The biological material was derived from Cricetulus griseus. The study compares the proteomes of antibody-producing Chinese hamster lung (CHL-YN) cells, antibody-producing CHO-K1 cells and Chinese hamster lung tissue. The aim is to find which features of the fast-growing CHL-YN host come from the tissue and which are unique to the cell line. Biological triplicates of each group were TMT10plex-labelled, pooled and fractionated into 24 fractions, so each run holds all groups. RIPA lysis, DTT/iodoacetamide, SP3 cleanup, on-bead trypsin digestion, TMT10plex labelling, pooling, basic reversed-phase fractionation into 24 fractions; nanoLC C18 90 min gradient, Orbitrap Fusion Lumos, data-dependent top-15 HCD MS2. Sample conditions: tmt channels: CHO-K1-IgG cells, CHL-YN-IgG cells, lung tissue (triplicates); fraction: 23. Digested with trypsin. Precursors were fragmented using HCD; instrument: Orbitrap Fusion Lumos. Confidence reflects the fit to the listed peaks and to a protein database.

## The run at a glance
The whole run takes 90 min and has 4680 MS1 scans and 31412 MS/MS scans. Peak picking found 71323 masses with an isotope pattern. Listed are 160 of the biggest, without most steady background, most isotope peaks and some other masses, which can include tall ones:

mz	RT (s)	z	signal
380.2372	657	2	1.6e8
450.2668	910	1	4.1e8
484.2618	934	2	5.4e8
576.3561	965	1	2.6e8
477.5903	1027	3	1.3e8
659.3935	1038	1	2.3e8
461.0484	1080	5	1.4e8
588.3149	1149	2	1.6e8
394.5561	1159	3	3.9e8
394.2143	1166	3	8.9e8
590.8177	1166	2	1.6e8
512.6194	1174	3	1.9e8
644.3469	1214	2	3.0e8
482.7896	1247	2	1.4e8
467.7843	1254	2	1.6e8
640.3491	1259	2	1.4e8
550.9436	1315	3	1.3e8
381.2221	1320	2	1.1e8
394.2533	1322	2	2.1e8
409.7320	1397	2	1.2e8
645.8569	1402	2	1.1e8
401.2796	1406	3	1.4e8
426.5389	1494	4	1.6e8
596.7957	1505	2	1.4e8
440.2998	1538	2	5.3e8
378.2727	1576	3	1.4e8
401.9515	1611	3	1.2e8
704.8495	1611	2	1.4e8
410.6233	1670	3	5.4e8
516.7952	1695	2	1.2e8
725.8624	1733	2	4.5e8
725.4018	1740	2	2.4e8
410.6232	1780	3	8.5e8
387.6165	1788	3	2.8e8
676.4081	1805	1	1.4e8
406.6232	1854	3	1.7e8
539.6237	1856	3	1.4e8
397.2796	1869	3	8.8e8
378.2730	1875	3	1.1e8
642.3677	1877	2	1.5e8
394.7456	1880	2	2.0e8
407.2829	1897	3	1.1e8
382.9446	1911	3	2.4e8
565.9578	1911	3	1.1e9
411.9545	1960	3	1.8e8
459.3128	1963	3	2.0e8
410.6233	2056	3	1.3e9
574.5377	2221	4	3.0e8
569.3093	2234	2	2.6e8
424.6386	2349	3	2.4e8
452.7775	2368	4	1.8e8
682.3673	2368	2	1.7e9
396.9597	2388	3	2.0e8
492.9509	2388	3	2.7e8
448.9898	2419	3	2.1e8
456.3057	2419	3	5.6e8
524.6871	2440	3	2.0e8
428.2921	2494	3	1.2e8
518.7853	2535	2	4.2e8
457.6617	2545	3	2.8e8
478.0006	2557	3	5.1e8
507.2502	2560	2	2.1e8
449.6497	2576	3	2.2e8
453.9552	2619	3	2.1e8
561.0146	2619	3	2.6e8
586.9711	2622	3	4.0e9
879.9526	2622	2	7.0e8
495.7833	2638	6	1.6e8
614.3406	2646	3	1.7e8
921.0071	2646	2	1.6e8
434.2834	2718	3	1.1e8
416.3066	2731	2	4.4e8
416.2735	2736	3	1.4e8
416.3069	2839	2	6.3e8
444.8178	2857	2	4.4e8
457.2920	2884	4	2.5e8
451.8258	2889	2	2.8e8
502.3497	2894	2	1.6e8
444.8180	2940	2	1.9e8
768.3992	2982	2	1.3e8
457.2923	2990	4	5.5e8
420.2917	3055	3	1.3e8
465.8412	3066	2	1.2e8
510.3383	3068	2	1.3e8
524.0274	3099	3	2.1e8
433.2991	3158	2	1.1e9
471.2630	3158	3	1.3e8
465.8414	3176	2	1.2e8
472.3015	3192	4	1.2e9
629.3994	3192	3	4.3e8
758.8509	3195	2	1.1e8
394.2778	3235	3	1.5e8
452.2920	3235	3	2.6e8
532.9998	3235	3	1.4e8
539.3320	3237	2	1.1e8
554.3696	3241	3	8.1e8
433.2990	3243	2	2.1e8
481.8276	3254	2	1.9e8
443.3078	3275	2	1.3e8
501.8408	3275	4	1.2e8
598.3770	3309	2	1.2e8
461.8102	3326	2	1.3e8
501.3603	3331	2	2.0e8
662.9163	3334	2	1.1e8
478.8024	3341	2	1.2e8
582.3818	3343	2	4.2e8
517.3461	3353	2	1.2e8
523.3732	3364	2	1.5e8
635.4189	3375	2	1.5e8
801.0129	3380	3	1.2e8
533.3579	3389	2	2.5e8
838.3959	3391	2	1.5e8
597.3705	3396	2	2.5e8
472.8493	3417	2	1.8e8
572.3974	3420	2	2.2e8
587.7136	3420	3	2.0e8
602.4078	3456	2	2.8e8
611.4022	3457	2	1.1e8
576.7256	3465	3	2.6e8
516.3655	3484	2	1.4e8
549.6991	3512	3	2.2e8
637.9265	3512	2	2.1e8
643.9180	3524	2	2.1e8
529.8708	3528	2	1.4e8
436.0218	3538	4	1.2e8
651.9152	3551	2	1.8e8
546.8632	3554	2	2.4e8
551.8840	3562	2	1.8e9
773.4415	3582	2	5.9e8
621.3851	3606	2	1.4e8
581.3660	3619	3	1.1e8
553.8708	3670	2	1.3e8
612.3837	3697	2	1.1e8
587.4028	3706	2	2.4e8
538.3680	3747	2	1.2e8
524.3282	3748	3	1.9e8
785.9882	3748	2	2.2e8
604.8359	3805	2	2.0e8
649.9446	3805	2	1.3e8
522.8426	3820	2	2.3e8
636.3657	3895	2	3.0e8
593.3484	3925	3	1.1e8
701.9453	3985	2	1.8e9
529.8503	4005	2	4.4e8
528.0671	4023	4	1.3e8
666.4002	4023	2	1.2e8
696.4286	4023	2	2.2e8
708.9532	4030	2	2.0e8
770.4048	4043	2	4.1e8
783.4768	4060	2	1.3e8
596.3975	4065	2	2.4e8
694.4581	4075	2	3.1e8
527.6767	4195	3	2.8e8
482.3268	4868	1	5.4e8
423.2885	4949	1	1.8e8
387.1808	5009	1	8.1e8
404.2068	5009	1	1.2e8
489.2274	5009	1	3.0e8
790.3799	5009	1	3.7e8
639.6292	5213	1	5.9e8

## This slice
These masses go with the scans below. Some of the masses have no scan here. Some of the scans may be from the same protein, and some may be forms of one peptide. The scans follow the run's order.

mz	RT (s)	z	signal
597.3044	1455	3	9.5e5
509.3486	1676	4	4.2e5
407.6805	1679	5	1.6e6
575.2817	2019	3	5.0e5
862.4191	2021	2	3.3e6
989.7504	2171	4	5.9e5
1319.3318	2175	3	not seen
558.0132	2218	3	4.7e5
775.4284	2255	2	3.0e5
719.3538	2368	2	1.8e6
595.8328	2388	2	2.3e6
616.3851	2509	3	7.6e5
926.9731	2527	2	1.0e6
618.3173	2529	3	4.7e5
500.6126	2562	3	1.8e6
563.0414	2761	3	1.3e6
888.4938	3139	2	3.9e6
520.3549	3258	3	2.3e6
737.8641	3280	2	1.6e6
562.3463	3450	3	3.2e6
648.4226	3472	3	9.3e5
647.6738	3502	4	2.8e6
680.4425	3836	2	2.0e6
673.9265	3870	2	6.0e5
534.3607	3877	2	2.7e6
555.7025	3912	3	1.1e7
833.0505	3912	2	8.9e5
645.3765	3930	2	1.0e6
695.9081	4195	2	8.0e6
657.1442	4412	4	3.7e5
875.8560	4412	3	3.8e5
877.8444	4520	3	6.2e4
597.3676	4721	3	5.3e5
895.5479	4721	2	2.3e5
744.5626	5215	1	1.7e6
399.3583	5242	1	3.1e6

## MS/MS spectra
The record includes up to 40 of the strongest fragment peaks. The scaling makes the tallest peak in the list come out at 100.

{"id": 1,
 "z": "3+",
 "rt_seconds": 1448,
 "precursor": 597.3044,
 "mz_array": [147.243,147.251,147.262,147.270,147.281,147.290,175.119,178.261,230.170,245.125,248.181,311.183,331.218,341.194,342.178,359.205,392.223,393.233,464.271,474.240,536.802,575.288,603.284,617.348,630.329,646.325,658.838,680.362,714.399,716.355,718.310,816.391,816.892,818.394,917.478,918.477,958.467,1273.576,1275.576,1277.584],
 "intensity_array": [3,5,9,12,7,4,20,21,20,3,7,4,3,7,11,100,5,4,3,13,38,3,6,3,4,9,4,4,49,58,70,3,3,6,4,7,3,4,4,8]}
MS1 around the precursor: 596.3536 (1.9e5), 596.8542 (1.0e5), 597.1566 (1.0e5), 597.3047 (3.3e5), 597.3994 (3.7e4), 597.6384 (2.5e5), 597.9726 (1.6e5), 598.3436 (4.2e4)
Peaks accounted for:
y3 359.205
b4 718.310
b9 2+ 716.355
PSK(tmt)GD internal 714.399
y8 2+ 536.802
y1 175.119
tag ion 230.170
b2 474.240
y3-NH3 342.178
y3-H2O 341.194
b3 603.284
b8 2+ 658.838
b7 2+ 630.329
a1 331.218
a3 575.288
y2-NH3 245.125
SK(tmt)GD internal 617.348
Matches: {"(tmt)-EDEDPSK(tmt)GDPSR": 0.99}
Protein: SWI/SNF complex subunit SMARCC1 isoform X2 (Smarcc1, A0A8C2LFA2)

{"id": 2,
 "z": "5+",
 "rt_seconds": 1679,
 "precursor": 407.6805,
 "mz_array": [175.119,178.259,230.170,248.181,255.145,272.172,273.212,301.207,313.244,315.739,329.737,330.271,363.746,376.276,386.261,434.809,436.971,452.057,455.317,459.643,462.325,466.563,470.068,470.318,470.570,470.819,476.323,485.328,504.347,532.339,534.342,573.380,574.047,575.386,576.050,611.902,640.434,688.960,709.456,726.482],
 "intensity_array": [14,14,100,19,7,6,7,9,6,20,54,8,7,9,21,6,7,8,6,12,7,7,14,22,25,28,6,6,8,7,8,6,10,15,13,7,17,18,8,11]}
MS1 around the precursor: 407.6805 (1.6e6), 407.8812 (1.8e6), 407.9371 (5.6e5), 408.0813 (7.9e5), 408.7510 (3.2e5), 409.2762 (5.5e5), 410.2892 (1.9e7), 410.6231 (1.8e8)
Peaks accounted for:
tag ion 230.170
b2 2+ 329.737
y8 2+ 688.960
y7 2+ 640.434
y1 175.119
y8 3+ 459.643
y4 726.482
b1 301.207
y4-NH3 709.456
a1 273.212
y2-NH3 255.145
y4 2+ 363.746
b6 3+ 436.971
y2 272.172
b5 2+ 476.323
Matches: {"(tmt)-AK(tmt)PPVK(tmt)PK(tmt)PR": 0.99}
Protein: 182 kDa tankyrase-1-binding protein (Tnks1bp1, A0A9J7JM77)

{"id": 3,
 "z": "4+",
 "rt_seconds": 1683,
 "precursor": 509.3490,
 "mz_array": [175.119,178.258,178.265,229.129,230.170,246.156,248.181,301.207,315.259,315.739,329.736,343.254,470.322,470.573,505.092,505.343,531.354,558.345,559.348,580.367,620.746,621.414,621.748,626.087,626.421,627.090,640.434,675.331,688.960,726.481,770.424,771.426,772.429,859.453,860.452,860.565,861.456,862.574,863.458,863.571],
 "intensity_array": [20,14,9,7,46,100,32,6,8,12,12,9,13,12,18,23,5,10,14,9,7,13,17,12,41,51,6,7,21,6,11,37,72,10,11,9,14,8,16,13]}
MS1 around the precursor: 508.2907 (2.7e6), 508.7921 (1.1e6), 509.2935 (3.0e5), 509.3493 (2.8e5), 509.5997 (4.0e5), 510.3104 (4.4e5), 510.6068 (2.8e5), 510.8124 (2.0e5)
The same neutral mass as scan 2, at another charge and at about the same time. The peaks in common include that scan's b1, b2 2+, y1, y4, y7 2+ and y8 2+.
Peaks accounted for:
tag ion 230.170
p-NH3 4+ M+1 505.343
y8 2+ 688.960
y1 175.119
p-NH3 4+ 505.092
b2 2+ 329.736
y4 726.481
b1 301.207
y7 2+ 640.434
Matches: {"(tmt)-AK(tmt)PPVK(tmt)PK(tmt)PR": 0.90}
Protein: 182 kDa tankyrase-1-binding protein (Tnks1bp1, A0A9J7JM77)

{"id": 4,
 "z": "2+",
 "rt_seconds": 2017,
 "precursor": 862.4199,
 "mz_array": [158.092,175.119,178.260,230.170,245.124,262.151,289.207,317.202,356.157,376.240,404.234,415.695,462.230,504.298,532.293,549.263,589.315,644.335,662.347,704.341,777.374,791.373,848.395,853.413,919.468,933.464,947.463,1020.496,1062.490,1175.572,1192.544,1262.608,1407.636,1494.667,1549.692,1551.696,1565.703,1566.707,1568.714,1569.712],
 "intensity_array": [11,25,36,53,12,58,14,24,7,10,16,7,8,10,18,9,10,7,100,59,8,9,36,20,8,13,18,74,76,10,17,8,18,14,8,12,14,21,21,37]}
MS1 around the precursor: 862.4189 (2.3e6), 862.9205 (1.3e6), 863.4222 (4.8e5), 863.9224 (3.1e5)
Peaks accounted for:
y6 662.347
b9 1062.490
y10 1020.496
b5 704.341
y2 262.151
tag ion 230.170
b7 848.395
y1 175.119
b1 317.202
p-H2O 2+ 853.413
b3 532.293
y14 1407.636
b8 947.463
y12 1192.544
b2 404.234
a1 289.207
y9 933.464
y2-NH3 245.124
y1-NH3 158.092
a3 504.298
b4 589.315
a2 376.240
b10 1175.572
b6 791.373
y5 549.263
a8 919.468
y7 777.374
y4 462.230
b11 1262.608
y6-H2O 644.335
Matches: {"(tmt)-SSQGDSGVDLSAESR": 0.99}
Protein: Protein PRRC2B isoform X2 (Prrc2b, A0A9J7K6T5)

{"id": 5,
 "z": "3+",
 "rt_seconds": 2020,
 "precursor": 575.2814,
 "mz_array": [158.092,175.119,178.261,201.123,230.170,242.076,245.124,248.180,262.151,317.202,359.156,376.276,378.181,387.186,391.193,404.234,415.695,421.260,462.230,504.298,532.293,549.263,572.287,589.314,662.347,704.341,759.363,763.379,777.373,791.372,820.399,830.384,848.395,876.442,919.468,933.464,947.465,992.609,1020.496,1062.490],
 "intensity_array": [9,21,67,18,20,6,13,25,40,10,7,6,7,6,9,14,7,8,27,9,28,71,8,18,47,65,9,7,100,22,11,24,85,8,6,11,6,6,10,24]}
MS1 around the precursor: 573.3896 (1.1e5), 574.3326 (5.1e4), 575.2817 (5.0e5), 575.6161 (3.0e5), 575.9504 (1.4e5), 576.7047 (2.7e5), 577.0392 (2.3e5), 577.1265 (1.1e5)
The same neutral mass as scan 4, in a different charge state and at about the same time. The peaks in common include scan 4's y1, y2, y4, y5, y6, y7, y9 and y10.
Peaks accounted for:
y7 777.373
b7 848.395
y5 549.263
b5 704.341
y6 662.347
y2 262.151
b3 532.293
y4 462.230
b7-H2O 830.384
b9 1062.490
b6 791.372
y1 175.119
tag ion 230.170
b4 589.314
LS internal 201.123
b2 404.234
y2-NH3 245.124
a7 820.399
y9 933.464
b1 317.202
y10 1020.496
y7-H2O 759.363
y3 391.193
a3 504.298
y1-NH3 158.092
y8 876.442
b4-NH3 572.287
DSGV internal 359.156
a6 763.379
a8 919.468
DLSA internal 387.186
b8 947.465
Matches: {"(tmt)-SSQGDSGVDLSAESR": 0.99}
Protein: Protein PRRC2B isoform X2 (Prrc2b, A0A9J7K6T5)

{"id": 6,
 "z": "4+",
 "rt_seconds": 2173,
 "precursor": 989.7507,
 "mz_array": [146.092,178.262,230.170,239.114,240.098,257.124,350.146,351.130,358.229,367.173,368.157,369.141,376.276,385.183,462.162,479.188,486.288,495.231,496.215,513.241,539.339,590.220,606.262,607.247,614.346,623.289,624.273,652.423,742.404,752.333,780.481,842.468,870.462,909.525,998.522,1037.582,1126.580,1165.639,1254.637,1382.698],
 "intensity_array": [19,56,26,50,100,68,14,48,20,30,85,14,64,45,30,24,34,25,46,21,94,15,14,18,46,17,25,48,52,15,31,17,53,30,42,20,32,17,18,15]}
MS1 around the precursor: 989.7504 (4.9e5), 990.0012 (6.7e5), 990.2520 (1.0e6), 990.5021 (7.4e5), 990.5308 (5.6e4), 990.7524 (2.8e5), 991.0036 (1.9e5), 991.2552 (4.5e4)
Peaks accounted for:
y2 539.339
QQ internal 257.124
y1 376.276
b5 870.462
b4 742.404
y3 652.423
b3 614.346
QQQ internal 385.183
b6 998.522
b2 486.288
b7 1126.580
y4 780.481
y5 909.525
tag ion 230.170
QQQQ internal 513.241
b1 358.229
y6 1037.582
b8 1254.637
y7 1165.639
a5 842.468
b9 1382.698
Matches: {"(tmt)-QQQQQQQQQQQQQQQQQQQQQQEQLYK(tmt)": 0.99}
Protein: Protein PRRC2B isoform X2 (Prrc2b, A0A9J7K6T5)

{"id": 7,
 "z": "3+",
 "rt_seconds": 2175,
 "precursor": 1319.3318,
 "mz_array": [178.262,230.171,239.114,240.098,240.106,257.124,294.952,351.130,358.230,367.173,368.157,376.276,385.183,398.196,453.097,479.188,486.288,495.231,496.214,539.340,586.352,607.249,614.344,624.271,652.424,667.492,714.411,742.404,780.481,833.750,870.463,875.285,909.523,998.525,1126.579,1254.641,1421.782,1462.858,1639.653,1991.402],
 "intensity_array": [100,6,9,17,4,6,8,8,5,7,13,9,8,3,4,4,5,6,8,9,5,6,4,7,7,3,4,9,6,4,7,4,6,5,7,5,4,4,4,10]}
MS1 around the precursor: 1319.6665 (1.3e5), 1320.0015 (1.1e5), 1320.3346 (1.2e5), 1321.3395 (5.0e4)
Same neutral mass as scan 6, in a different charge state and at about the same time. Recurring here: scan 6's b6, b7, b8, y1, y2, y3, y4 and y5.
Peaks accounted for:
b4 742.404
y1 376.276
y2 539.340
QQQ internal 385.183
y3 652.424
b7 1126.579
b5 870.463
y5 909.523
tag ion 230.171
y4 780.481
b8 1254.641
a3 586.352
b6 998.525
b1 358.230
b2 486.288
a4 714.411
b3 614.344
Matches: {"(tmt)-QQQQQQQQQQQQQQQQQQQQQQEQLYK(tmt)": 0.99}
Protein: Protein PRRC2B isoform X2 (Prrc2b, A0A9J7K6T5)

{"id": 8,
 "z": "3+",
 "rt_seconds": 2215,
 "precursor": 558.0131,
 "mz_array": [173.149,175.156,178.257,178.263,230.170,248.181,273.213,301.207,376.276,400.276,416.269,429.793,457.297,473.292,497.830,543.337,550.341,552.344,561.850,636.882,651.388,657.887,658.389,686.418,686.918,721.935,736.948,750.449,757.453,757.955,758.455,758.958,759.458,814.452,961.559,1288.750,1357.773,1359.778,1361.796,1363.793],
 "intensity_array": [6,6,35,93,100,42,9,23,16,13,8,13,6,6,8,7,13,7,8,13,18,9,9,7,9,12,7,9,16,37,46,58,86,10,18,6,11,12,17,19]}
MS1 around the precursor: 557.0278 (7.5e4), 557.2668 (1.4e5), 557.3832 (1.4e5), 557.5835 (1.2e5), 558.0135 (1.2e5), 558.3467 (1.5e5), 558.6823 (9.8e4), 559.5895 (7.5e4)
Peaks accounted for:
tag ion 230.170
b1 301.207
y4 651.388
y1 376.276
y3 550.341
b2 400.276
b4 2+ 429.793
y7 2+ 636.882
y5 814.452
a1 273.213
y8 2+ M+1 686.918
b6 2+ 561.850
p-NH3 3+ 552.344
y8 2+ 686.418
Matches: {"(tmt)-AVTK(tmt)YTSSK(tmt)": 0.99}
Protein: Histone H4 (I79_012828, G3HPV7)

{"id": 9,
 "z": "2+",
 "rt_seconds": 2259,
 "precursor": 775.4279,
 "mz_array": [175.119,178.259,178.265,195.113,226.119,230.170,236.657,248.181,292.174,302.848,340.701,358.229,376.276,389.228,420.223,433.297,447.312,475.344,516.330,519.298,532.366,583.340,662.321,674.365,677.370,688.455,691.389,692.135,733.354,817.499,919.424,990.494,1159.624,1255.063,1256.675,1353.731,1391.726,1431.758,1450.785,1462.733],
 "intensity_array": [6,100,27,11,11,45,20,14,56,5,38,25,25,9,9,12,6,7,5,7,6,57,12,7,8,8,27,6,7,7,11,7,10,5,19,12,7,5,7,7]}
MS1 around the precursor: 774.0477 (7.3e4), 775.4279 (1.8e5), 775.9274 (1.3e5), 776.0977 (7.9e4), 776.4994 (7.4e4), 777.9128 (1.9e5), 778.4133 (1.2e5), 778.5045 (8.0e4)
Peaks accounted for:
tag ion 230.170
y1 376.276
y2 433.297
b7 919.424
y5 688.455
a3 519.298
y6 817.499
b5 733.354
y3 532.366
Matches: {"(tmt)-TSEADEGVVGK(tmt)": 0.90}
Protein: Nuclear factor interleukin-3-regulated protein (Nfil3, A0A8C2LTL8)

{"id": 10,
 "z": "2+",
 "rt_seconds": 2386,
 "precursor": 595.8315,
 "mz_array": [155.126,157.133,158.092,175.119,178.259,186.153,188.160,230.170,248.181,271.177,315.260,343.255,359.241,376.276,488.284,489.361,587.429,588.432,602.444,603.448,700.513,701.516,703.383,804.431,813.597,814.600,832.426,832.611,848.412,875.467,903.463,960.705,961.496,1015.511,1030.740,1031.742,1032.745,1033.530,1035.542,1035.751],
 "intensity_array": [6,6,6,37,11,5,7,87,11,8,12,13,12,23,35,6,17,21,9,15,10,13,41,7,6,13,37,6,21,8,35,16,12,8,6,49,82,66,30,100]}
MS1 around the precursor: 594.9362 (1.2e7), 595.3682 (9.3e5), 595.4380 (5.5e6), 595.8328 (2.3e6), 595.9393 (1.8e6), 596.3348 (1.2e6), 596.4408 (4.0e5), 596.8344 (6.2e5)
Peaks accounted for:
tag ion 230.170
b5 703.383
b6 832.426
y1 175.119
y4 488.284
b7 903.463
y8 848.412
b1 343.255
y3 359.241
a1 315.260
a7 875.467
y2-NH3 271.177
a6 804.431
y1-NH3 158.092
Matches: {"(tmt)-LGSTDEAIR": 0.99}
Protein: Caveolae associated 2 (Cavin2, G3IA88)

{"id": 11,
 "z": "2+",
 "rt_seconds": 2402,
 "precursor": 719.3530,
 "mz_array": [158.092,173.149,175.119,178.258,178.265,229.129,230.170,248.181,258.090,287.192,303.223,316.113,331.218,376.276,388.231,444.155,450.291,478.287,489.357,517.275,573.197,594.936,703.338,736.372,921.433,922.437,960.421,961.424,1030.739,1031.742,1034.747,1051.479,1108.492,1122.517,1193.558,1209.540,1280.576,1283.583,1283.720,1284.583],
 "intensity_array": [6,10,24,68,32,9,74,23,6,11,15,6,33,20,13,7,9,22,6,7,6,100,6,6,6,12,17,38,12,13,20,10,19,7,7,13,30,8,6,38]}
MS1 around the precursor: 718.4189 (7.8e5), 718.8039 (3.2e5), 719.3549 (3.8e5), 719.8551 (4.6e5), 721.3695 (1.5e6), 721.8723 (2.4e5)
Peaks accounted for:
tag ion 230.170
b1 331.218
y1 175.119
b2 478.287
y9 960.421
a1 303.223
y4 388.231
a2 450.291
y2-NH3 229.129
y5 517.275
PC(cam)GE internal 444.155
y1-NH3 158.092
b6 921.433
PC(cam)GEE internal 573.197
y7 703.338
GEE internal 316.113
Matches: {"(tmt)-TFPC(cam)GEEAAAR": 0.99}
Protein: 182 kDa tankyrase-1-binding protein (Tnks1bp1, A0A9J7JM77)

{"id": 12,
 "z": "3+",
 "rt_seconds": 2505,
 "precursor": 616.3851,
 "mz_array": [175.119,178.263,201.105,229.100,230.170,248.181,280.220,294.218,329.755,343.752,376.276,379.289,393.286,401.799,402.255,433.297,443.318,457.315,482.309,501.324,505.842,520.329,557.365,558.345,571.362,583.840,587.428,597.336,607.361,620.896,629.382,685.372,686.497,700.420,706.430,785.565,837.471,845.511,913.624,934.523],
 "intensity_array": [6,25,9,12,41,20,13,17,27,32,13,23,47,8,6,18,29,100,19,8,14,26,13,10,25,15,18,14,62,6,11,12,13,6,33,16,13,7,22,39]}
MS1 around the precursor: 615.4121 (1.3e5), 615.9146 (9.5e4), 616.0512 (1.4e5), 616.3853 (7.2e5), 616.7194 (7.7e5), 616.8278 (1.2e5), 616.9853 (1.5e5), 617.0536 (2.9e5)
Peaks accounted for:
b4 2+ 457.315
y4 607.361
b3 2+ 393.286
tag ion 230.170
y7 934.523
y5 706.430
b2 2+ 343.752
y3 520.329
b6 2+ 571.362
b4 913.624
b1 587.428
y2 433.297
b1 2+ 294.218
b3 785.565
b5 2+ 505.842
y1 376.276
b2 686.497
y6 837.471
PM internal 229.100
PM-CO internal 201.105
b7 2+ 620.896
Matches: {"(tmt)-K(tmt)VVQPMVSSGK(tmt)": 0.99}
Protein: Disks large-associated protein 5 (Dlgap5, A0A9J7ET83)

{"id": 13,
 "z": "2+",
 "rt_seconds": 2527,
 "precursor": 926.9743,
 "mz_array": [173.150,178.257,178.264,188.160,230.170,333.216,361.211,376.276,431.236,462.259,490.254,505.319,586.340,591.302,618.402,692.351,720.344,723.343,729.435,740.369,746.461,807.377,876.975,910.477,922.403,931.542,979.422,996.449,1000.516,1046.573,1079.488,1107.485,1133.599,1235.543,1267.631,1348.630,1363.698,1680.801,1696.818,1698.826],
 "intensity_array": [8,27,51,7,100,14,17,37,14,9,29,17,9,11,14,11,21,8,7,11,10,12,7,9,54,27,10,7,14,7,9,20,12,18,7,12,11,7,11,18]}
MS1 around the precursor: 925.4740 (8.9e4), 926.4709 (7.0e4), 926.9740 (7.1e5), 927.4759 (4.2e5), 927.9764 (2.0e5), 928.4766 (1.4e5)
Peaks accounted for:
tag ion 230.170
b6 922.403
y1 376.276
b2 490.254
y6 931.542
b4 720.344
b8 1107.485
b9 1235.543
b1 361.211
y2 505.319
y3 618.402
a1 333.216
b10 1348.630
b5 807.377
y8 1133.599
a4 692.351
b3 591.302
y10 1363.698
b7 979.422
y4 746.461
a8 1079.488
a2 462.259
y7 1046.573
y4-NH3 729.435
Matches: {"(tmt)-METESDGQQLEK(tmt)": 0.99}
Protein: SWI/SNF complex subunit SMARCC1 isoform X2 (Smarcc1, A0A8C2LFA2)

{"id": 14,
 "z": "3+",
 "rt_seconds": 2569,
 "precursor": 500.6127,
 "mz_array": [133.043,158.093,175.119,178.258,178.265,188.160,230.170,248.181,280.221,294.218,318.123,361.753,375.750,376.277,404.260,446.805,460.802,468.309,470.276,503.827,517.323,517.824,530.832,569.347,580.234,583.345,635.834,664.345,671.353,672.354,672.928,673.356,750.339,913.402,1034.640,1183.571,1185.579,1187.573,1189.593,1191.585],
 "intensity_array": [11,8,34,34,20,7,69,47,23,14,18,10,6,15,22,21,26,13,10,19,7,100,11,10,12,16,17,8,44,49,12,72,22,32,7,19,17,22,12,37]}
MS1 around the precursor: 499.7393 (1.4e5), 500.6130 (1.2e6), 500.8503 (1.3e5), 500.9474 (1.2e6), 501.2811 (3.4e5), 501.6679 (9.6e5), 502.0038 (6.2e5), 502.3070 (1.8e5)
Peaks accounted for:
b5 2+ 517.824
tag ion 230.170
y1 175.119
y7 913.402
b4 2+ 460.802
b3 2+ 404.260
y6 750.339
y2-NH3 318.123
b6 2+ 583.345
b1 2+ 294.218
y4 580.234
immonium C(cam) 133.043
y1-NH3 158.093
b5 1034.640
b2 2+ 375.750
Matches: {"(tmt)-K(tmt)YGLNMC(cam)R": 0.99}
Protein: Small ribosomal subunit protein uS14 (LOC113830750, A0A8C2MQA0)

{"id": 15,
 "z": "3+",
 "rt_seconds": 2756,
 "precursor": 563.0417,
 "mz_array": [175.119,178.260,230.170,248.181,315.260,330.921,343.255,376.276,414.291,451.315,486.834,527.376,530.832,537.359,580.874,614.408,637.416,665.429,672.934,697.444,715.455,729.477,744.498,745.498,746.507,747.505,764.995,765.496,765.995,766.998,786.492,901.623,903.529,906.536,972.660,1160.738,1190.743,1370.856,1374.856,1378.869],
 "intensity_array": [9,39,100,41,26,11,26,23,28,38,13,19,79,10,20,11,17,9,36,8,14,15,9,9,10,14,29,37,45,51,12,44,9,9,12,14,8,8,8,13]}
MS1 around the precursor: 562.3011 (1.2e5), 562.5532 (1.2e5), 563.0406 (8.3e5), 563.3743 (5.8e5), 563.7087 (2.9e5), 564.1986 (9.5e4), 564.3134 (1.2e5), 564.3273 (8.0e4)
Peaks accounted for:
tag ion 230.170
y4 901.623
y4 2+ 451.315
y9 2+ 672.934
b2 414.291
a1 315.260
b1 343.255
y1 376.276
y7 2+ 580.874
b3 527.376
y8 2+ 637.416
y7 1160.738
b5 715.455
y5 2+ 486.834
b6 786.492
y5 972.660
b4 614.408
y6 2+ 537.359
b5-H2O 697.444
Matches: {"(tmt)-IALSTAPAK(tmt)K(tmt)": 0.99}
Protein: E3 ubiquitin-protein ligase RBBP6 (Rbbp6, A0A9J7FVJ3)

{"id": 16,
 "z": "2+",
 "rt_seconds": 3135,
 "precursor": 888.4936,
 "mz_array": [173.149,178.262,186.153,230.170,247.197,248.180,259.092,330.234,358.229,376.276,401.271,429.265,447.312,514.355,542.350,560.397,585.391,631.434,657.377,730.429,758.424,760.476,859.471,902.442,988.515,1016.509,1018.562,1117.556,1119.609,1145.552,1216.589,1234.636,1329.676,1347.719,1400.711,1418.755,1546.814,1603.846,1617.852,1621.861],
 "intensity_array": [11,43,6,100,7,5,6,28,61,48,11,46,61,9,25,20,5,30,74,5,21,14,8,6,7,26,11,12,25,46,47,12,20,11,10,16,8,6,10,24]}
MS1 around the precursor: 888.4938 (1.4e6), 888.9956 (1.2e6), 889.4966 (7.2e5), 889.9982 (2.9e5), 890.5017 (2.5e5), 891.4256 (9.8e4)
Peaks accounted for:
tag ion 230.170
b4 657.377
b1 358.229
y2 447.312
y1 376.276
b9 1216.589
b2 429.265
b8 1145.552
y4 631.434
a1 330.234
b7 1016.509
y8 1119.609
b3 542.350
b5 758.424
y3 560.397
b10 1329.676
y11 1418.755
y5 760.476
a8 1117.556
y9 1234.636
a2 401.271
y10 1347.719
y7 1018.562
b11 1400.711
a3 514.355
a7 988.515
EE internal 259.092
a5 730.429
Matches: {"(tmt)-QALDTEEEAIAK(tmt)": 0.99}
Protein: Reticulophagy regulator 2 isoform X3 (Retreg2, A0A9J7FBZ1)

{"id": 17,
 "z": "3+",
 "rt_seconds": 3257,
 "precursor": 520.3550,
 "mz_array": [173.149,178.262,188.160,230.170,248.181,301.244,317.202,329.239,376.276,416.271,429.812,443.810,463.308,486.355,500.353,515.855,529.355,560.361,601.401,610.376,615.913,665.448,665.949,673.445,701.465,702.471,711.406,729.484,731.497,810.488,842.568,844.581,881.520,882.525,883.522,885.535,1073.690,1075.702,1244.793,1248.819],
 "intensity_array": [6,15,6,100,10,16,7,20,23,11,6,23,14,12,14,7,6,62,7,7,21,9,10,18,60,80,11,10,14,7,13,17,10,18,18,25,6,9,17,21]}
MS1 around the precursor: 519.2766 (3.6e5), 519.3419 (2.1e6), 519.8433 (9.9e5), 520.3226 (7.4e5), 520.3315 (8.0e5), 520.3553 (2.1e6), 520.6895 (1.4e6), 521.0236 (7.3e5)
Peaks accounted for:
tag ion 230.170
y3 560.361
y1 376.276
b4 2+ 443.810
y7 2+ 615.913
b1 329.239
y4 673.445
a1 301.244
b5 2+ 500.353
y2 463.308
b2 416.271
y5 2+ 515.855
b3 529.355
Matches: {"(tmt)-VSLK(tmt)LPSK(tmt)": 0.99}
Protein: Murinoglobulin-1-like isoform X2 (LOC100760619, A0A9J7H7Y7)

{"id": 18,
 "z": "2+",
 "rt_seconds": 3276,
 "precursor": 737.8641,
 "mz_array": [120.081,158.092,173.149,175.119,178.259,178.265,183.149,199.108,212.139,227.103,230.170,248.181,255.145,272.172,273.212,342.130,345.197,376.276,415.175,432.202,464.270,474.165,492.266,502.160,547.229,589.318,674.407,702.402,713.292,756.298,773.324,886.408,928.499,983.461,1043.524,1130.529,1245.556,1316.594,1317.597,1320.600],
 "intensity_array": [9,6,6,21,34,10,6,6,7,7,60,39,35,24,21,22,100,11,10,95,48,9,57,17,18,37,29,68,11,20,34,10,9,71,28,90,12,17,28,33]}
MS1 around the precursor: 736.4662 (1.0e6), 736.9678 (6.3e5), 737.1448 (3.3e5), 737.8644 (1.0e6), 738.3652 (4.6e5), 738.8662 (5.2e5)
Peaks accounted for:
b1 345.197
y3 432.202
y9 1130.529
y8 983.461
b4 702.402
tag ion 230.170
b2 492.266
a2 464.270
b3 589.318
y2-NH3 255.145
y6 773.324
a4 674.407
b7 1043.524
y2 272.172
PED internal 342.130
y1 175.119
y6-NH3 756.298
y4 547.229
PEDC(cam) internal 502.160
y3-NH3 415.175
y7 886.408
b6 928.499
immonium F 120.081
PE internal 227.103
PE-CO internal 199.108
y1-NH3 158.092
Matches: {"(tmt)-DFPLPEDC(cam)PR": 0.99}
Protein: Protein PRRC2B isoform X2 (Prrc2b, A0A9J7K6T5)

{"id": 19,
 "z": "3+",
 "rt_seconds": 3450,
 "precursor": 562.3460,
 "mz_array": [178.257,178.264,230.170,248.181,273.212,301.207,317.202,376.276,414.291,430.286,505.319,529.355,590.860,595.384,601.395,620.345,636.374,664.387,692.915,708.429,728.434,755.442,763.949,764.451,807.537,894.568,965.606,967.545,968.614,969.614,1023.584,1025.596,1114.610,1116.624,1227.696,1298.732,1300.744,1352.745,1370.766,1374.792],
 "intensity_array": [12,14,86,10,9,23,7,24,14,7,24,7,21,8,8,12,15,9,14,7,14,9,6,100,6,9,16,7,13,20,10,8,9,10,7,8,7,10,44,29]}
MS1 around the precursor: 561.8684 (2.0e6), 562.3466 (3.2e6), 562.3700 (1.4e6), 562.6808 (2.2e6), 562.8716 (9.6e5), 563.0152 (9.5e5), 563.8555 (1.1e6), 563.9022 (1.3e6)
Peaks accounted for:
tag ion 230.170
y1 376.276
y2 505.319
b1 301.207
b6 2+ 590.860
y6 2+ 636.374
b2 414.291
y7 2+ 692.915
y3 620.345
a1 273.212
b4 708.429
Matches: {"(tmt)-AIFFK(tmt)DEK(tmt)": 0.99}
Protein: Murinoglobulin-1-like isoform X2 (LOC100760619, A0A9J7H7Y7)

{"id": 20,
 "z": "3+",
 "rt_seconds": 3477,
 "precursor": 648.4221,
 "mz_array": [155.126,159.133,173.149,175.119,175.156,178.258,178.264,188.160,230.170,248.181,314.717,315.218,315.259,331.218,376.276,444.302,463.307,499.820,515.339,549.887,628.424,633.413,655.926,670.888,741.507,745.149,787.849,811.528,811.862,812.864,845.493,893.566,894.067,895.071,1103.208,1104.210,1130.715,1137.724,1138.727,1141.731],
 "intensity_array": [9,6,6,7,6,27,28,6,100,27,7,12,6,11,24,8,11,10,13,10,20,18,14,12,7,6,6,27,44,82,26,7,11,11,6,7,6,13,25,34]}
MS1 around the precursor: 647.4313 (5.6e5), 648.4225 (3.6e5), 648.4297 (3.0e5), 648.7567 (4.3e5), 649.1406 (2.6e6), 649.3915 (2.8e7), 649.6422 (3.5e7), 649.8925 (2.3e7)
Peaks accounted for:
tag ion 230.170
y6 845.493
y1 376.276
b4 628.424
y4 633.413
b8 2+ 655.926
b3 515.339
b1 331.218
y2 463.307
b6 2+ 549.887
b2 444.302
b5 741.507
Matches: {"(tmt)-TLALIK(tmt)PDAVSK(tmt)": 0.99}
Protein: Nucleoside diphosphate kinase homolog 7 (Nme7, A0A9J7JYC5)

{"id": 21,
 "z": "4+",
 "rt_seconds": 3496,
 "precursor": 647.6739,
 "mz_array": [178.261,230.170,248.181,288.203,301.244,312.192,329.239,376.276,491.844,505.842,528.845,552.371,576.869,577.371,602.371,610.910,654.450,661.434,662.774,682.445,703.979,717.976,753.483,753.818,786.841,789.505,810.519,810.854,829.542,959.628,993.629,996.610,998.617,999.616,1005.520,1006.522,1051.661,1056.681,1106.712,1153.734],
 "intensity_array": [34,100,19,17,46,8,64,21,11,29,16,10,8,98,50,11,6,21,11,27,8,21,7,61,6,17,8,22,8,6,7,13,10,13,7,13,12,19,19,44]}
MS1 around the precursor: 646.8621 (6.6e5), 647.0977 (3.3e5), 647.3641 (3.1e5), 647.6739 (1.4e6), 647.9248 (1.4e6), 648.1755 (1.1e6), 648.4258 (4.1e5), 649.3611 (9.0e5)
Peaks accounted for:
tag ion 230.170
y6 2+ 577.371
b1 329.239
y15 3+ 753.818
y3 602.371
a1 301.244
y6 1153.734
b6 2+ 505.842
PGLGK(tmt) internal 682.445
b10 2+ 717.976
y1 376.276
b9 2+ 661.434
b15 2+ 1106.712
y5 1056.681
y10 2+ 789.505
y5 2+ 528.845
b13 3+ 662.774
b8 2+ 610.910
PPK(tmt) internal 552.371
PLT internal 312.192
y4 959.628
Matches: {"(tmt)-VPGLGK(tmt)PLTLPPK(tmt)PEK(tmt)": 0.99}
Protein: 182 kDa tankyrase-1-binding protein (Tnks1bp1, A0A9J7JM77)

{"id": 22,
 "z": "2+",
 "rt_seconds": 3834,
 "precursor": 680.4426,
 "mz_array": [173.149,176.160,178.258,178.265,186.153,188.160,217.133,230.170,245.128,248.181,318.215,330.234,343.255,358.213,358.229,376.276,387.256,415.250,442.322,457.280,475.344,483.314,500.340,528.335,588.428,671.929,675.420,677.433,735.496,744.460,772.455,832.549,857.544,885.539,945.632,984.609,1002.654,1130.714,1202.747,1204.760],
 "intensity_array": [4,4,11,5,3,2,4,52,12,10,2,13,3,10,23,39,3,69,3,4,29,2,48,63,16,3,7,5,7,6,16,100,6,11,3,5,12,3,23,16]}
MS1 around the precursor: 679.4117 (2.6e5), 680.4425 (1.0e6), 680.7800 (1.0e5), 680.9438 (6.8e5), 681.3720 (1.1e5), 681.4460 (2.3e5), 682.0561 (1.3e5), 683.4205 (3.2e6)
Peaks accounted for:
y5 832.549
b2 415.250
b3 528.335
tag ion 230.170
a3 500.340
y1 376.276
y2 475.344
b1 358.229
y3 588.428
b5 772.455
a1 330.234
PF internal 245.128
y7 1002.654
b6 885.539
IPF internal 358.213
y4 735.496
a5 744.460
a6 857.544
b7 984.609
PF-CO internal 217.133
PFIV internal 457.280
a2 387.256
y6 945.632
p-NH3 2+ 671.929
Matches: {"(tmt)-QGIPFIVK(tmt)": 0.99}
Protein: Murinoglobulin-1-like isoform X2 (LOC100760619, A0A9J7H7Y7)

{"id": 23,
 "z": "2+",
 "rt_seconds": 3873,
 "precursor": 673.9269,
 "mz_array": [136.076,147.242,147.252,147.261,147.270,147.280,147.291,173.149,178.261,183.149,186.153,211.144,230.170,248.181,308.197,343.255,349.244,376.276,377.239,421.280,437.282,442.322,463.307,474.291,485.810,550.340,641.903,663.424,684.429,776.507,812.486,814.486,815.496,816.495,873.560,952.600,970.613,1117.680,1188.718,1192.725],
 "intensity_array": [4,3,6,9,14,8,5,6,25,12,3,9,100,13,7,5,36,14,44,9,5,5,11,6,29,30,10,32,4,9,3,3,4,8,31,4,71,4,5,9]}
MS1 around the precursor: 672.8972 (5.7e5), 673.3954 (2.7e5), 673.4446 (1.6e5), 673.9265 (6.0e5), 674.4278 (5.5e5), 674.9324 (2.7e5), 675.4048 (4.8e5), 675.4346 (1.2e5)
Peaks accounted for:
tag ion 230.170
y7 970.613
b1 377.239
a1 349.244
y4 663.424
y6 873.560
y3 550.340
y7 2+ 485.810
y1 376.276
PI-CO internal 183.149
y2 463.307
PI internal 211.144
y5 776.507
PPIL internal 421.280
PPI internal 308.197
b2 474.291
y6 2+ 437.282
y7-H2O 952.600
b4 684.429
Matches: {"(tmt)-FPPILSSK(tmt)": 0.99}
Protein: Kanadaptin (Slc4a1ap, G3GW95)

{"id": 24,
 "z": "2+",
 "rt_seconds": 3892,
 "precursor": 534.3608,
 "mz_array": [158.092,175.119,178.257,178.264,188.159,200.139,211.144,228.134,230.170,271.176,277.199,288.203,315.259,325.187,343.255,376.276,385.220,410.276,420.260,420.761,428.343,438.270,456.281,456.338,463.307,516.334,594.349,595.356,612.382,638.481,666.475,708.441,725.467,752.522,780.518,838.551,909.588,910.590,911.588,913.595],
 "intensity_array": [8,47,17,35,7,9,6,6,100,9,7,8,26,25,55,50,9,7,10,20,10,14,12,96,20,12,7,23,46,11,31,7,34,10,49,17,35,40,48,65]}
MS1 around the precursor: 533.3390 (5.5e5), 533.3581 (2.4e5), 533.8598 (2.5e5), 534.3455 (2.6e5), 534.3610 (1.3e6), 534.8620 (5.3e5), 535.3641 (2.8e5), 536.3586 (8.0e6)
Peaks accounted for:
tag ion 230.170
b2 456.338
b1 343.255
b5 780.518
y1 175.119
y5 612.382
y6 725.467
b4 666.475
a1 315.259
PLN internal 325.187
y5-NH3 595.356
LPLN internal 438.270
a4 638.481
a5 752.522
a2 428.343
LN-CO internal 200.139
y2-NH3 271.176
y3-NH3 385.220
y1-NH3 158.092
y2 288.203
y6-NH3 708.441
LP internal 211.144
LN internal 228.134
Matches: {"(tmt)-LLPLNIR": 0.95}
Protein: E3 ubiquitin-protein ligase RBBP6 (Rbbp6, A0A9J7FVJ3)

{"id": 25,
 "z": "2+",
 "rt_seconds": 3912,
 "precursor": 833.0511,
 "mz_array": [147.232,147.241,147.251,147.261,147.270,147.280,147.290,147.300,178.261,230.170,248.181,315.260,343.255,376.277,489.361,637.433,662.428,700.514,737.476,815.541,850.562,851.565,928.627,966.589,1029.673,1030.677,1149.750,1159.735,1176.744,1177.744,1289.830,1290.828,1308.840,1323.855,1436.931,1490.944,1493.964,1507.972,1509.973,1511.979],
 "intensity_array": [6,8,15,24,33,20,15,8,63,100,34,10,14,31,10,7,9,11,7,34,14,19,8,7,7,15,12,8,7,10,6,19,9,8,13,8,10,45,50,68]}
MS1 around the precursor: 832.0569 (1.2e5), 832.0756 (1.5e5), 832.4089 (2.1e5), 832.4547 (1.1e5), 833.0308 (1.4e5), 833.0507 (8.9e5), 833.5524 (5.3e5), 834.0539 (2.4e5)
Peaks accounted for:
tag ion 230.170
b3 815.541
y1 376.277
y5 850.562
b1 343.255
b2 700.514
y2 489.361
b6 M+1 1177.744
a1 315.260
b4 928.627
b6 1176.744
b5 1029.673
y4 737.476
b7 1289.830
Matches: {"(tmt)-LK(tmt)DLTFLK(tmt)": 0.99}
Protein: SLC35A4 upstream open reading frame protein (LOC113830746, A0A9J7FHC2)

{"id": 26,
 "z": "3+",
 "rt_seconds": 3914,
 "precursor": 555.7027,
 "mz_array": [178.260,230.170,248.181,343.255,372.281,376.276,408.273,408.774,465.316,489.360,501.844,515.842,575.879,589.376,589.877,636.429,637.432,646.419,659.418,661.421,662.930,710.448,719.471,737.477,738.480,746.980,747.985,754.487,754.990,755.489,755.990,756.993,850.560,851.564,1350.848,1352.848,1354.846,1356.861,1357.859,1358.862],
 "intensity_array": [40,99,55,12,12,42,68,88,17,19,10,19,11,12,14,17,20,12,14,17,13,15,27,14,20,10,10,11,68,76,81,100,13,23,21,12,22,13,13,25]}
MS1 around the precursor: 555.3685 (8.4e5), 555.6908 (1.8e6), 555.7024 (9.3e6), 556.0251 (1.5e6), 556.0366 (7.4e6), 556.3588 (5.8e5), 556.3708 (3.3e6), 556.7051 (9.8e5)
Same neutral mass as scan 25, in a different charge state and at about the same time. The peaks in common include scan 25's b1, y1, y2, y4 and y5.
Peaks accounted for:
tag ion 230.170
b3 2+ 408.273
y1 376.276
y4-H2O 719.471
y2 489.360
y3 636.429
y4 737.477
y5 850.560
b1 343.255
Matches: {"(tmt)-LK(tmt)DLTFLK(tmt)": 0.99}
Protein: SLC35A4 upstream open reading frame protein (LOC113830746, A0A9J7FHC2)

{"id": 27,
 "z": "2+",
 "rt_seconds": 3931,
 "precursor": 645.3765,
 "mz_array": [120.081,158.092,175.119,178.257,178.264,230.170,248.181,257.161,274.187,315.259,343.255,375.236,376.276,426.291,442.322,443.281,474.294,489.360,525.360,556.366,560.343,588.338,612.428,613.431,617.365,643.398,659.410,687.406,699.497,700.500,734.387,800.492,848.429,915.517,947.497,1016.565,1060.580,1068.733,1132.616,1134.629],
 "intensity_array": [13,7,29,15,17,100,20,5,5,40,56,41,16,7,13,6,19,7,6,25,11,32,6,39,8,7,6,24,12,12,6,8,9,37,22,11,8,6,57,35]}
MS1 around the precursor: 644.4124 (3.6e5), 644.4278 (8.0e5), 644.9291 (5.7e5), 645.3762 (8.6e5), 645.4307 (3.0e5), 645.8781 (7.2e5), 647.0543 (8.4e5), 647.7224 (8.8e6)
Peaks accounted for:
tag ion 230.170
b1 343.255
y3 375.236
a1 315.259
b6 915.517
y1 175.119
b3 556.366
b4 687.406
y8 947.497
b2 442.322
b7 1016.565
y7 848.429
b5 800.492
y1-NH3 158.092
y6 734.387
a4 659.410
y2-NH3 257.161
y2 274.187
Matches: {"(tmt)-LVNMLDTVR": 0.99}
Protein: Caveolae associated 2 (Cavin2, G3IA88)

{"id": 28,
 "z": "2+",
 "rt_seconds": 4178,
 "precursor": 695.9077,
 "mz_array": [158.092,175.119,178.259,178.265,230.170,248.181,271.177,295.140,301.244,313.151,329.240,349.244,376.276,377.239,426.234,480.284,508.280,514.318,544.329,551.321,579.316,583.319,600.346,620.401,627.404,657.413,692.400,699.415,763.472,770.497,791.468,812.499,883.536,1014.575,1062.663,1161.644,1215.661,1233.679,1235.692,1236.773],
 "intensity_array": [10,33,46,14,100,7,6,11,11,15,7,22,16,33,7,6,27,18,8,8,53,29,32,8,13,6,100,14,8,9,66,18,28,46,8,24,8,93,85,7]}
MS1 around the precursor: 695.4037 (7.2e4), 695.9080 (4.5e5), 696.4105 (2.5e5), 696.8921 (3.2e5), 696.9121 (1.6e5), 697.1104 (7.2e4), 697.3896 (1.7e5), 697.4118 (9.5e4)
Peaks accounted for:
b4 692.400
tag ion 230.170
b5 791.468
b3 579.316
y9 1014.575
y1 175.119
b1 377.239
y5 600.346
y5-NH3 583.319
y8 883.536
b2 508.280
a1 349.244
y7 812.499
PSQ internal 313.151
y6 699.415
PSQ-H2O internal 295.140
y1-NH3 158.092
a5 763.472
a3 551.321
PSQL internal 426.234
a2 480.284
y2-NH3 271.177
Matches: {"(tmt)-FMALVPSQLR": 0.99}
Protein: Murinoglobulin-1-like isoform X2 (LOC100760619, A0A9J7H7Y7)

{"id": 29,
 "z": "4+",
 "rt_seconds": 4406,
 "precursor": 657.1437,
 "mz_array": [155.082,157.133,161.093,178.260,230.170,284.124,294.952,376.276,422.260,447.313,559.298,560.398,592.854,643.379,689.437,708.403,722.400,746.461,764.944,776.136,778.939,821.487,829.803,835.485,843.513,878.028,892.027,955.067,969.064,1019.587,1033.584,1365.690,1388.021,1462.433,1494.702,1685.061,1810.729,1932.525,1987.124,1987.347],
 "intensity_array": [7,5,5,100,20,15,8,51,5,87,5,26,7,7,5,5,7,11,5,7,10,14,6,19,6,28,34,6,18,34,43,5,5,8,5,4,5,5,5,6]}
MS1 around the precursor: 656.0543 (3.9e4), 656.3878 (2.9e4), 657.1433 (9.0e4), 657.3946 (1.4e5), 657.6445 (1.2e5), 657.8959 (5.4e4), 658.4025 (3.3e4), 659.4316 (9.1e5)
Peaks accounted for:
y2 447.313
y1 376.276
b19 2+ 1033.584
b16 2+ 892.027
y3 560.398
tag ion 230.170
b15 2+ 835.485
b18 2+ 969.064
PGE internal 284.124
y5 746.461
b14 2+ 778.939
PG internal 155.082
b13 2+ 722.400
y6 843.513
y4 689.437
b10 2+ 559.298
y6 2+ 422.260
a2 161.093
Matches: {"STITSREIQTAVRLLLPGELAK(tmt)": 0.90}
Protein: Histone H4 (I79_012828, G3HPV7)

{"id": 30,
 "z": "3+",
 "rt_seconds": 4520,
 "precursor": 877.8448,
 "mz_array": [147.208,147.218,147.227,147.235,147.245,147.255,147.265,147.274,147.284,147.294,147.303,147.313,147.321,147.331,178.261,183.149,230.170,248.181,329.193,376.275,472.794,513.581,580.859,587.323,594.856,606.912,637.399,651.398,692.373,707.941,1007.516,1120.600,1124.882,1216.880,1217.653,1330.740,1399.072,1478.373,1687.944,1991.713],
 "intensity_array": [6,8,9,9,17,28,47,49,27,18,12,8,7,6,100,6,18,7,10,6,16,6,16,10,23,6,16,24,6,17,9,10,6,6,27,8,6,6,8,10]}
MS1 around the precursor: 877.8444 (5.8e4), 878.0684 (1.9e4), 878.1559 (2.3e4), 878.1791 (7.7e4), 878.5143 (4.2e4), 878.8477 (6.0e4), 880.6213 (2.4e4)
Peaks accounted for:
y11 1217.653
b7 2+ 651.398
b6 2+ 594.856
tag ion 230.170
b8 2+ 707.941
b4 2+ 472.794
b3 587.323
y3 329.193
y10 1120.600
y9 1007.516
y15 1687.944
y12 1330.740
y6 692.373
Matches: {"(tmt)-DLEK(tmt)PFLLPIESVYSIPGR": 0.99}
Protein: Elongation factor Tu (H671_3g10221, A0A061IAR7)

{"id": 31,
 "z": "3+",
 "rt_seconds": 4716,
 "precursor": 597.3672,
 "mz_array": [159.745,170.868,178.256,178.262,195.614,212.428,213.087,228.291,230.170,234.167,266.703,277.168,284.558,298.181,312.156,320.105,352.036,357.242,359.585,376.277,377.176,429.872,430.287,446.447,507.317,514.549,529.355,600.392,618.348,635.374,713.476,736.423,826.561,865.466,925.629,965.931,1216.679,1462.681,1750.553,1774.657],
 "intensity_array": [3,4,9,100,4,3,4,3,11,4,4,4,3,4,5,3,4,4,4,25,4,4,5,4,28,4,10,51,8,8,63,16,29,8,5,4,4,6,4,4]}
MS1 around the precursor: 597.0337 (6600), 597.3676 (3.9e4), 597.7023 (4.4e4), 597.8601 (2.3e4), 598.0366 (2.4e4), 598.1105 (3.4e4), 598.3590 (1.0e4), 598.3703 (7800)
Peaks accounted for:
b5 713.476
b4 600.392
b6 826.561
y2 507.317
y1 376.277
y4 736.423
tag ion 230.170
b3 529.355
y3-NH3 618.348
y3 635.374
y5 865.466
b7 925.629
b2 430.287
Matches: {"(tmt)-SLVALLVETQMK(tmt)": 0.99}
Protein: SWI/SNF complex subunit SMARCC1 isoform X2 (Smarcc1, A0A8C2LFA2)

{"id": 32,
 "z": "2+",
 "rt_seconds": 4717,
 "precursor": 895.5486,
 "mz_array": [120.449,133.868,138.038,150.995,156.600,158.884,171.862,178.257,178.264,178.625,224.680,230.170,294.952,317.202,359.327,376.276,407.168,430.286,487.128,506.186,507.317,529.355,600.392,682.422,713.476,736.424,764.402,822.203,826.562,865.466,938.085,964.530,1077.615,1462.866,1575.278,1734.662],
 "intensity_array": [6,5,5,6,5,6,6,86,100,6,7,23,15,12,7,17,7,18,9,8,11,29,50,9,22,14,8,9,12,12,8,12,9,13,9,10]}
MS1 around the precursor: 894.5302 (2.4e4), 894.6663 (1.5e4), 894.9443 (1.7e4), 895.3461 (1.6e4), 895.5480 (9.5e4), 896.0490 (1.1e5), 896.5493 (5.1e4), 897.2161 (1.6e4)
The same neutral mass as scan 31, in a different charge state and at about the same time. Recurring here: scan 31's b3, b4, b5, b6, y1, y2, y4 and y5.
Peaks accounted for:
b4 600.392
b3 529.355
tag ion 230.170
b5 713.476
b2 430.286
y1 376.276
y4 736.424
b1 317.202
y6 964.530
b6 826.562
y5 865.466
y2 507.317
y7 1077.615
Matches: {"(tmt)-SLVALLVETQMK(tmt)": 0.99}
Protein: SWI/SNF complex subunit SMARCC1 isoform X2 (Smarcc1, A0A8C2LFA2)

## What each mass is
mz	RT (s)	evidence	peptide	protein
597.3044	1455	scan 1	(tmt)-EDEDPSK(tmt)GDPSR	Smarcc1
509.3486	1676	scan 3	(tmt)-AK(tmt)PPVK(tmt)PK(tmt)PR	Tnks1bp1
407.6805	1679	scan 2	(tmt)-AK(tmt)PPVK(tmt)PK(tmt)PR	Tnks1bp1
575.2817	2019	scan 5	(tmt)-SSQGDSGVDLSAESR	Prrc2b
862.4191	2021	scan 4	(tmt)-SSQGDSGVDLSAESR	Prrc2b
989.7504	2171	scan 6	(tmt)-QQQQQQQQQQQQQQQQQQQQQQEQLYK(tmt)	Prrc2b
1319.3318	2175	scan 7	(tmt)-QQQQQQQQQQQQQQQQQQQQQQEQLYK(tmt)	Prrc2b
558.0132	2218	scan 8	(tmt)-AVTK(tmt)YTSSK(tmt)	Histone H4 (G3HPV7)
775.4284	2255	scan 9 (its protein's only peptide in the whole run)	(tmt)-TSEADEGVVGK(tmt)	Nfil3 (rests on one peptide)
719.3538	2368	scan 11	(tmt)-TFPC(cam)GEEAAAR	Tnks1bp1
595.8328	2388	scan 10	(tmt)-LGSTDEAIR	Cavin2
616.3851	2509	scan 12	(tmt)-K(tmt)VVQPMVSSGK(tmt)	Dlgap5
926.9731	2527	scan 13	(tmt)-METESDGQQLEK(tmt)	Smarcc1
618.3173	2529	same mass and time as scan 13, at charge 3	(tmt)-METESDGQQLEK(tmt)	Smarcc1
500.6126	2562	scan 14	(tmt)-K(tmt)YGLNMC(cam)R	Small ribosomal subunit protein uS14 (A0A8C2MQA0)
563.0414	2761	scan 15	(tmt)-IALSTAPAK(tmt)K(tmt)	Rbbp6
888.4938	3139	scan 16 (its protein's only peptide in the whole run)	(tmt)-QALDTEEEAIAK(tmt)	Retreg2 (rests on one peptide)
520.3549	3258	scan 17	(tmt)-VSLK(tmt)LPSK(tmt)	Murinoglobulin-1-like isoform X2 (A0A9J7H7Y7)
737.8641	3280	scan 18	(tmt)-DFPLPEDC(cam)PR	Prrc2b
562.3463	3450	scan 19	(tmt)-AIFFK(tmt)DEK(tmt)	Murinoglobulin-1-like isoform X2 (A0A9J7H7Y7)
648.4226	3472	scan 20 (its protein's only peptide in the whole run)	(tmt)-TLALIK(tmt)PDAVSK(tmt)	Nme7 (rests on one peptide)
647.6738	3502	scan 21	(tmt)-VPGLGK(tmt)PLTLPPK(tmt)PEK(tmt)	Tnks1bp1
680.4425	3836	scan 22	(tmt)-QGIPFIVK(tmt)	Murinoglobulin-1-like isoform X2 (A0A9J7H7Y7)
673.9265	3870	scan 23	(tmt)-FPPILSSK(tmt)	Slc4a1ap
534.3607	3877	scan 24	(tmt)-LLPLNIR	Rbbp6
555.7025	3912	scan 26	(tmt)-LK(tmt)DLTFLK(tmt)	SLC35A4 upstream open reading frame protein (A0A9J7FHC2)
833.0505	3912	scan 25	(tmt)-LK(tmt)DLTFLK(tmt)	SLC35A4 upstream open reading frame protein (A0A9J7FHC2)
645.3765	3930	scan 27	(tmt)-LVNMLDTVR	Cavin2
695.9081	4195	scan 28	(tmt)-FMALVPSQLR	Murinoglobulin-1-like isoform X2 (A0A9J7H7Y7)
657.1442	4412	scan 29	STITSREIQTAVRLLLPGELAK(tmt)	Histone H4 (G3HPV7)
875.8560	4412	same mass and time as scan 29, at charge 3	STITSREIQTAVRLLLPGELAK(tmt)	Histone H4 (G3HPV7)
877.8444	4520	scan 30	(tmt)-DLEK(tmt)PFLLPIESVYSIPGR	Elongation factor Tu (A0A061IAR7)
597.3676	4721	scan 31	(tmt)-SLVALLVETQMK(tmt)	Smarcc1
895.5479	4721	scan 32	(tmt)-SLVALLVETQMK(tmt)	Smarcc1
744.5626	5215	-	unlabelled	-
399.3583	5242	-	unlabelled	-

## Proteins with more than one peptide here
- Scans 1, 13, 31 and 32: 3 peptides of SWI/SNF complex subunit SMARCC1 isoform X2 (Smarcc1, A0A8C2LFA2). These scans cover residues 421-432, 780-791 and 893-904 of its 1109 residues.
- Scans 2, 3, 11 and 21: 3 peptides of 182 kDa tankyrase-1-binding protein (Tnks1bp1, A0A9J7JM77). These scans cover residues 33-42, 390-400 and 1664-1679 of its 1701 residues.
- Scans 4, 5, 6, 7 and 18: 3 peptides of Protein PRRC2B isoform X2 (Prrc2b, A0A9J7K6T5). These scans cover residues 637-663, 1133-1142 and 1680-1694 of its 2240 residues.
- Scans 8 and 29: 2 peptides of Histone H4 (I79_012828, G3HPV7). These scans cover residues 29-50 and 59-67 of its 199 residues.
- Scans 10 and 27: 2 peptides of Caveolae associated 2 (Cavin2, G3IA88). These scans cover residues 40-48 and 65-73 of its 415 residues.
- Scans 15 and 24: 2 peptides of E3 ubiquitin-protein ligase RBBP6 (Rbbp6, A0A9J7FVJ3). These scans cover residues 867-873 and 1199-1208 of its 1790 residues.
- Scans 17, 19, 22 and 28: 4 peptides of Murinoglobulin-1-like isoform X2 (LOC100760619, A0A9J7H7Y7). These scans cover residues 31-40, 238-245, 358-365 and 938-945 of its 1502 residues.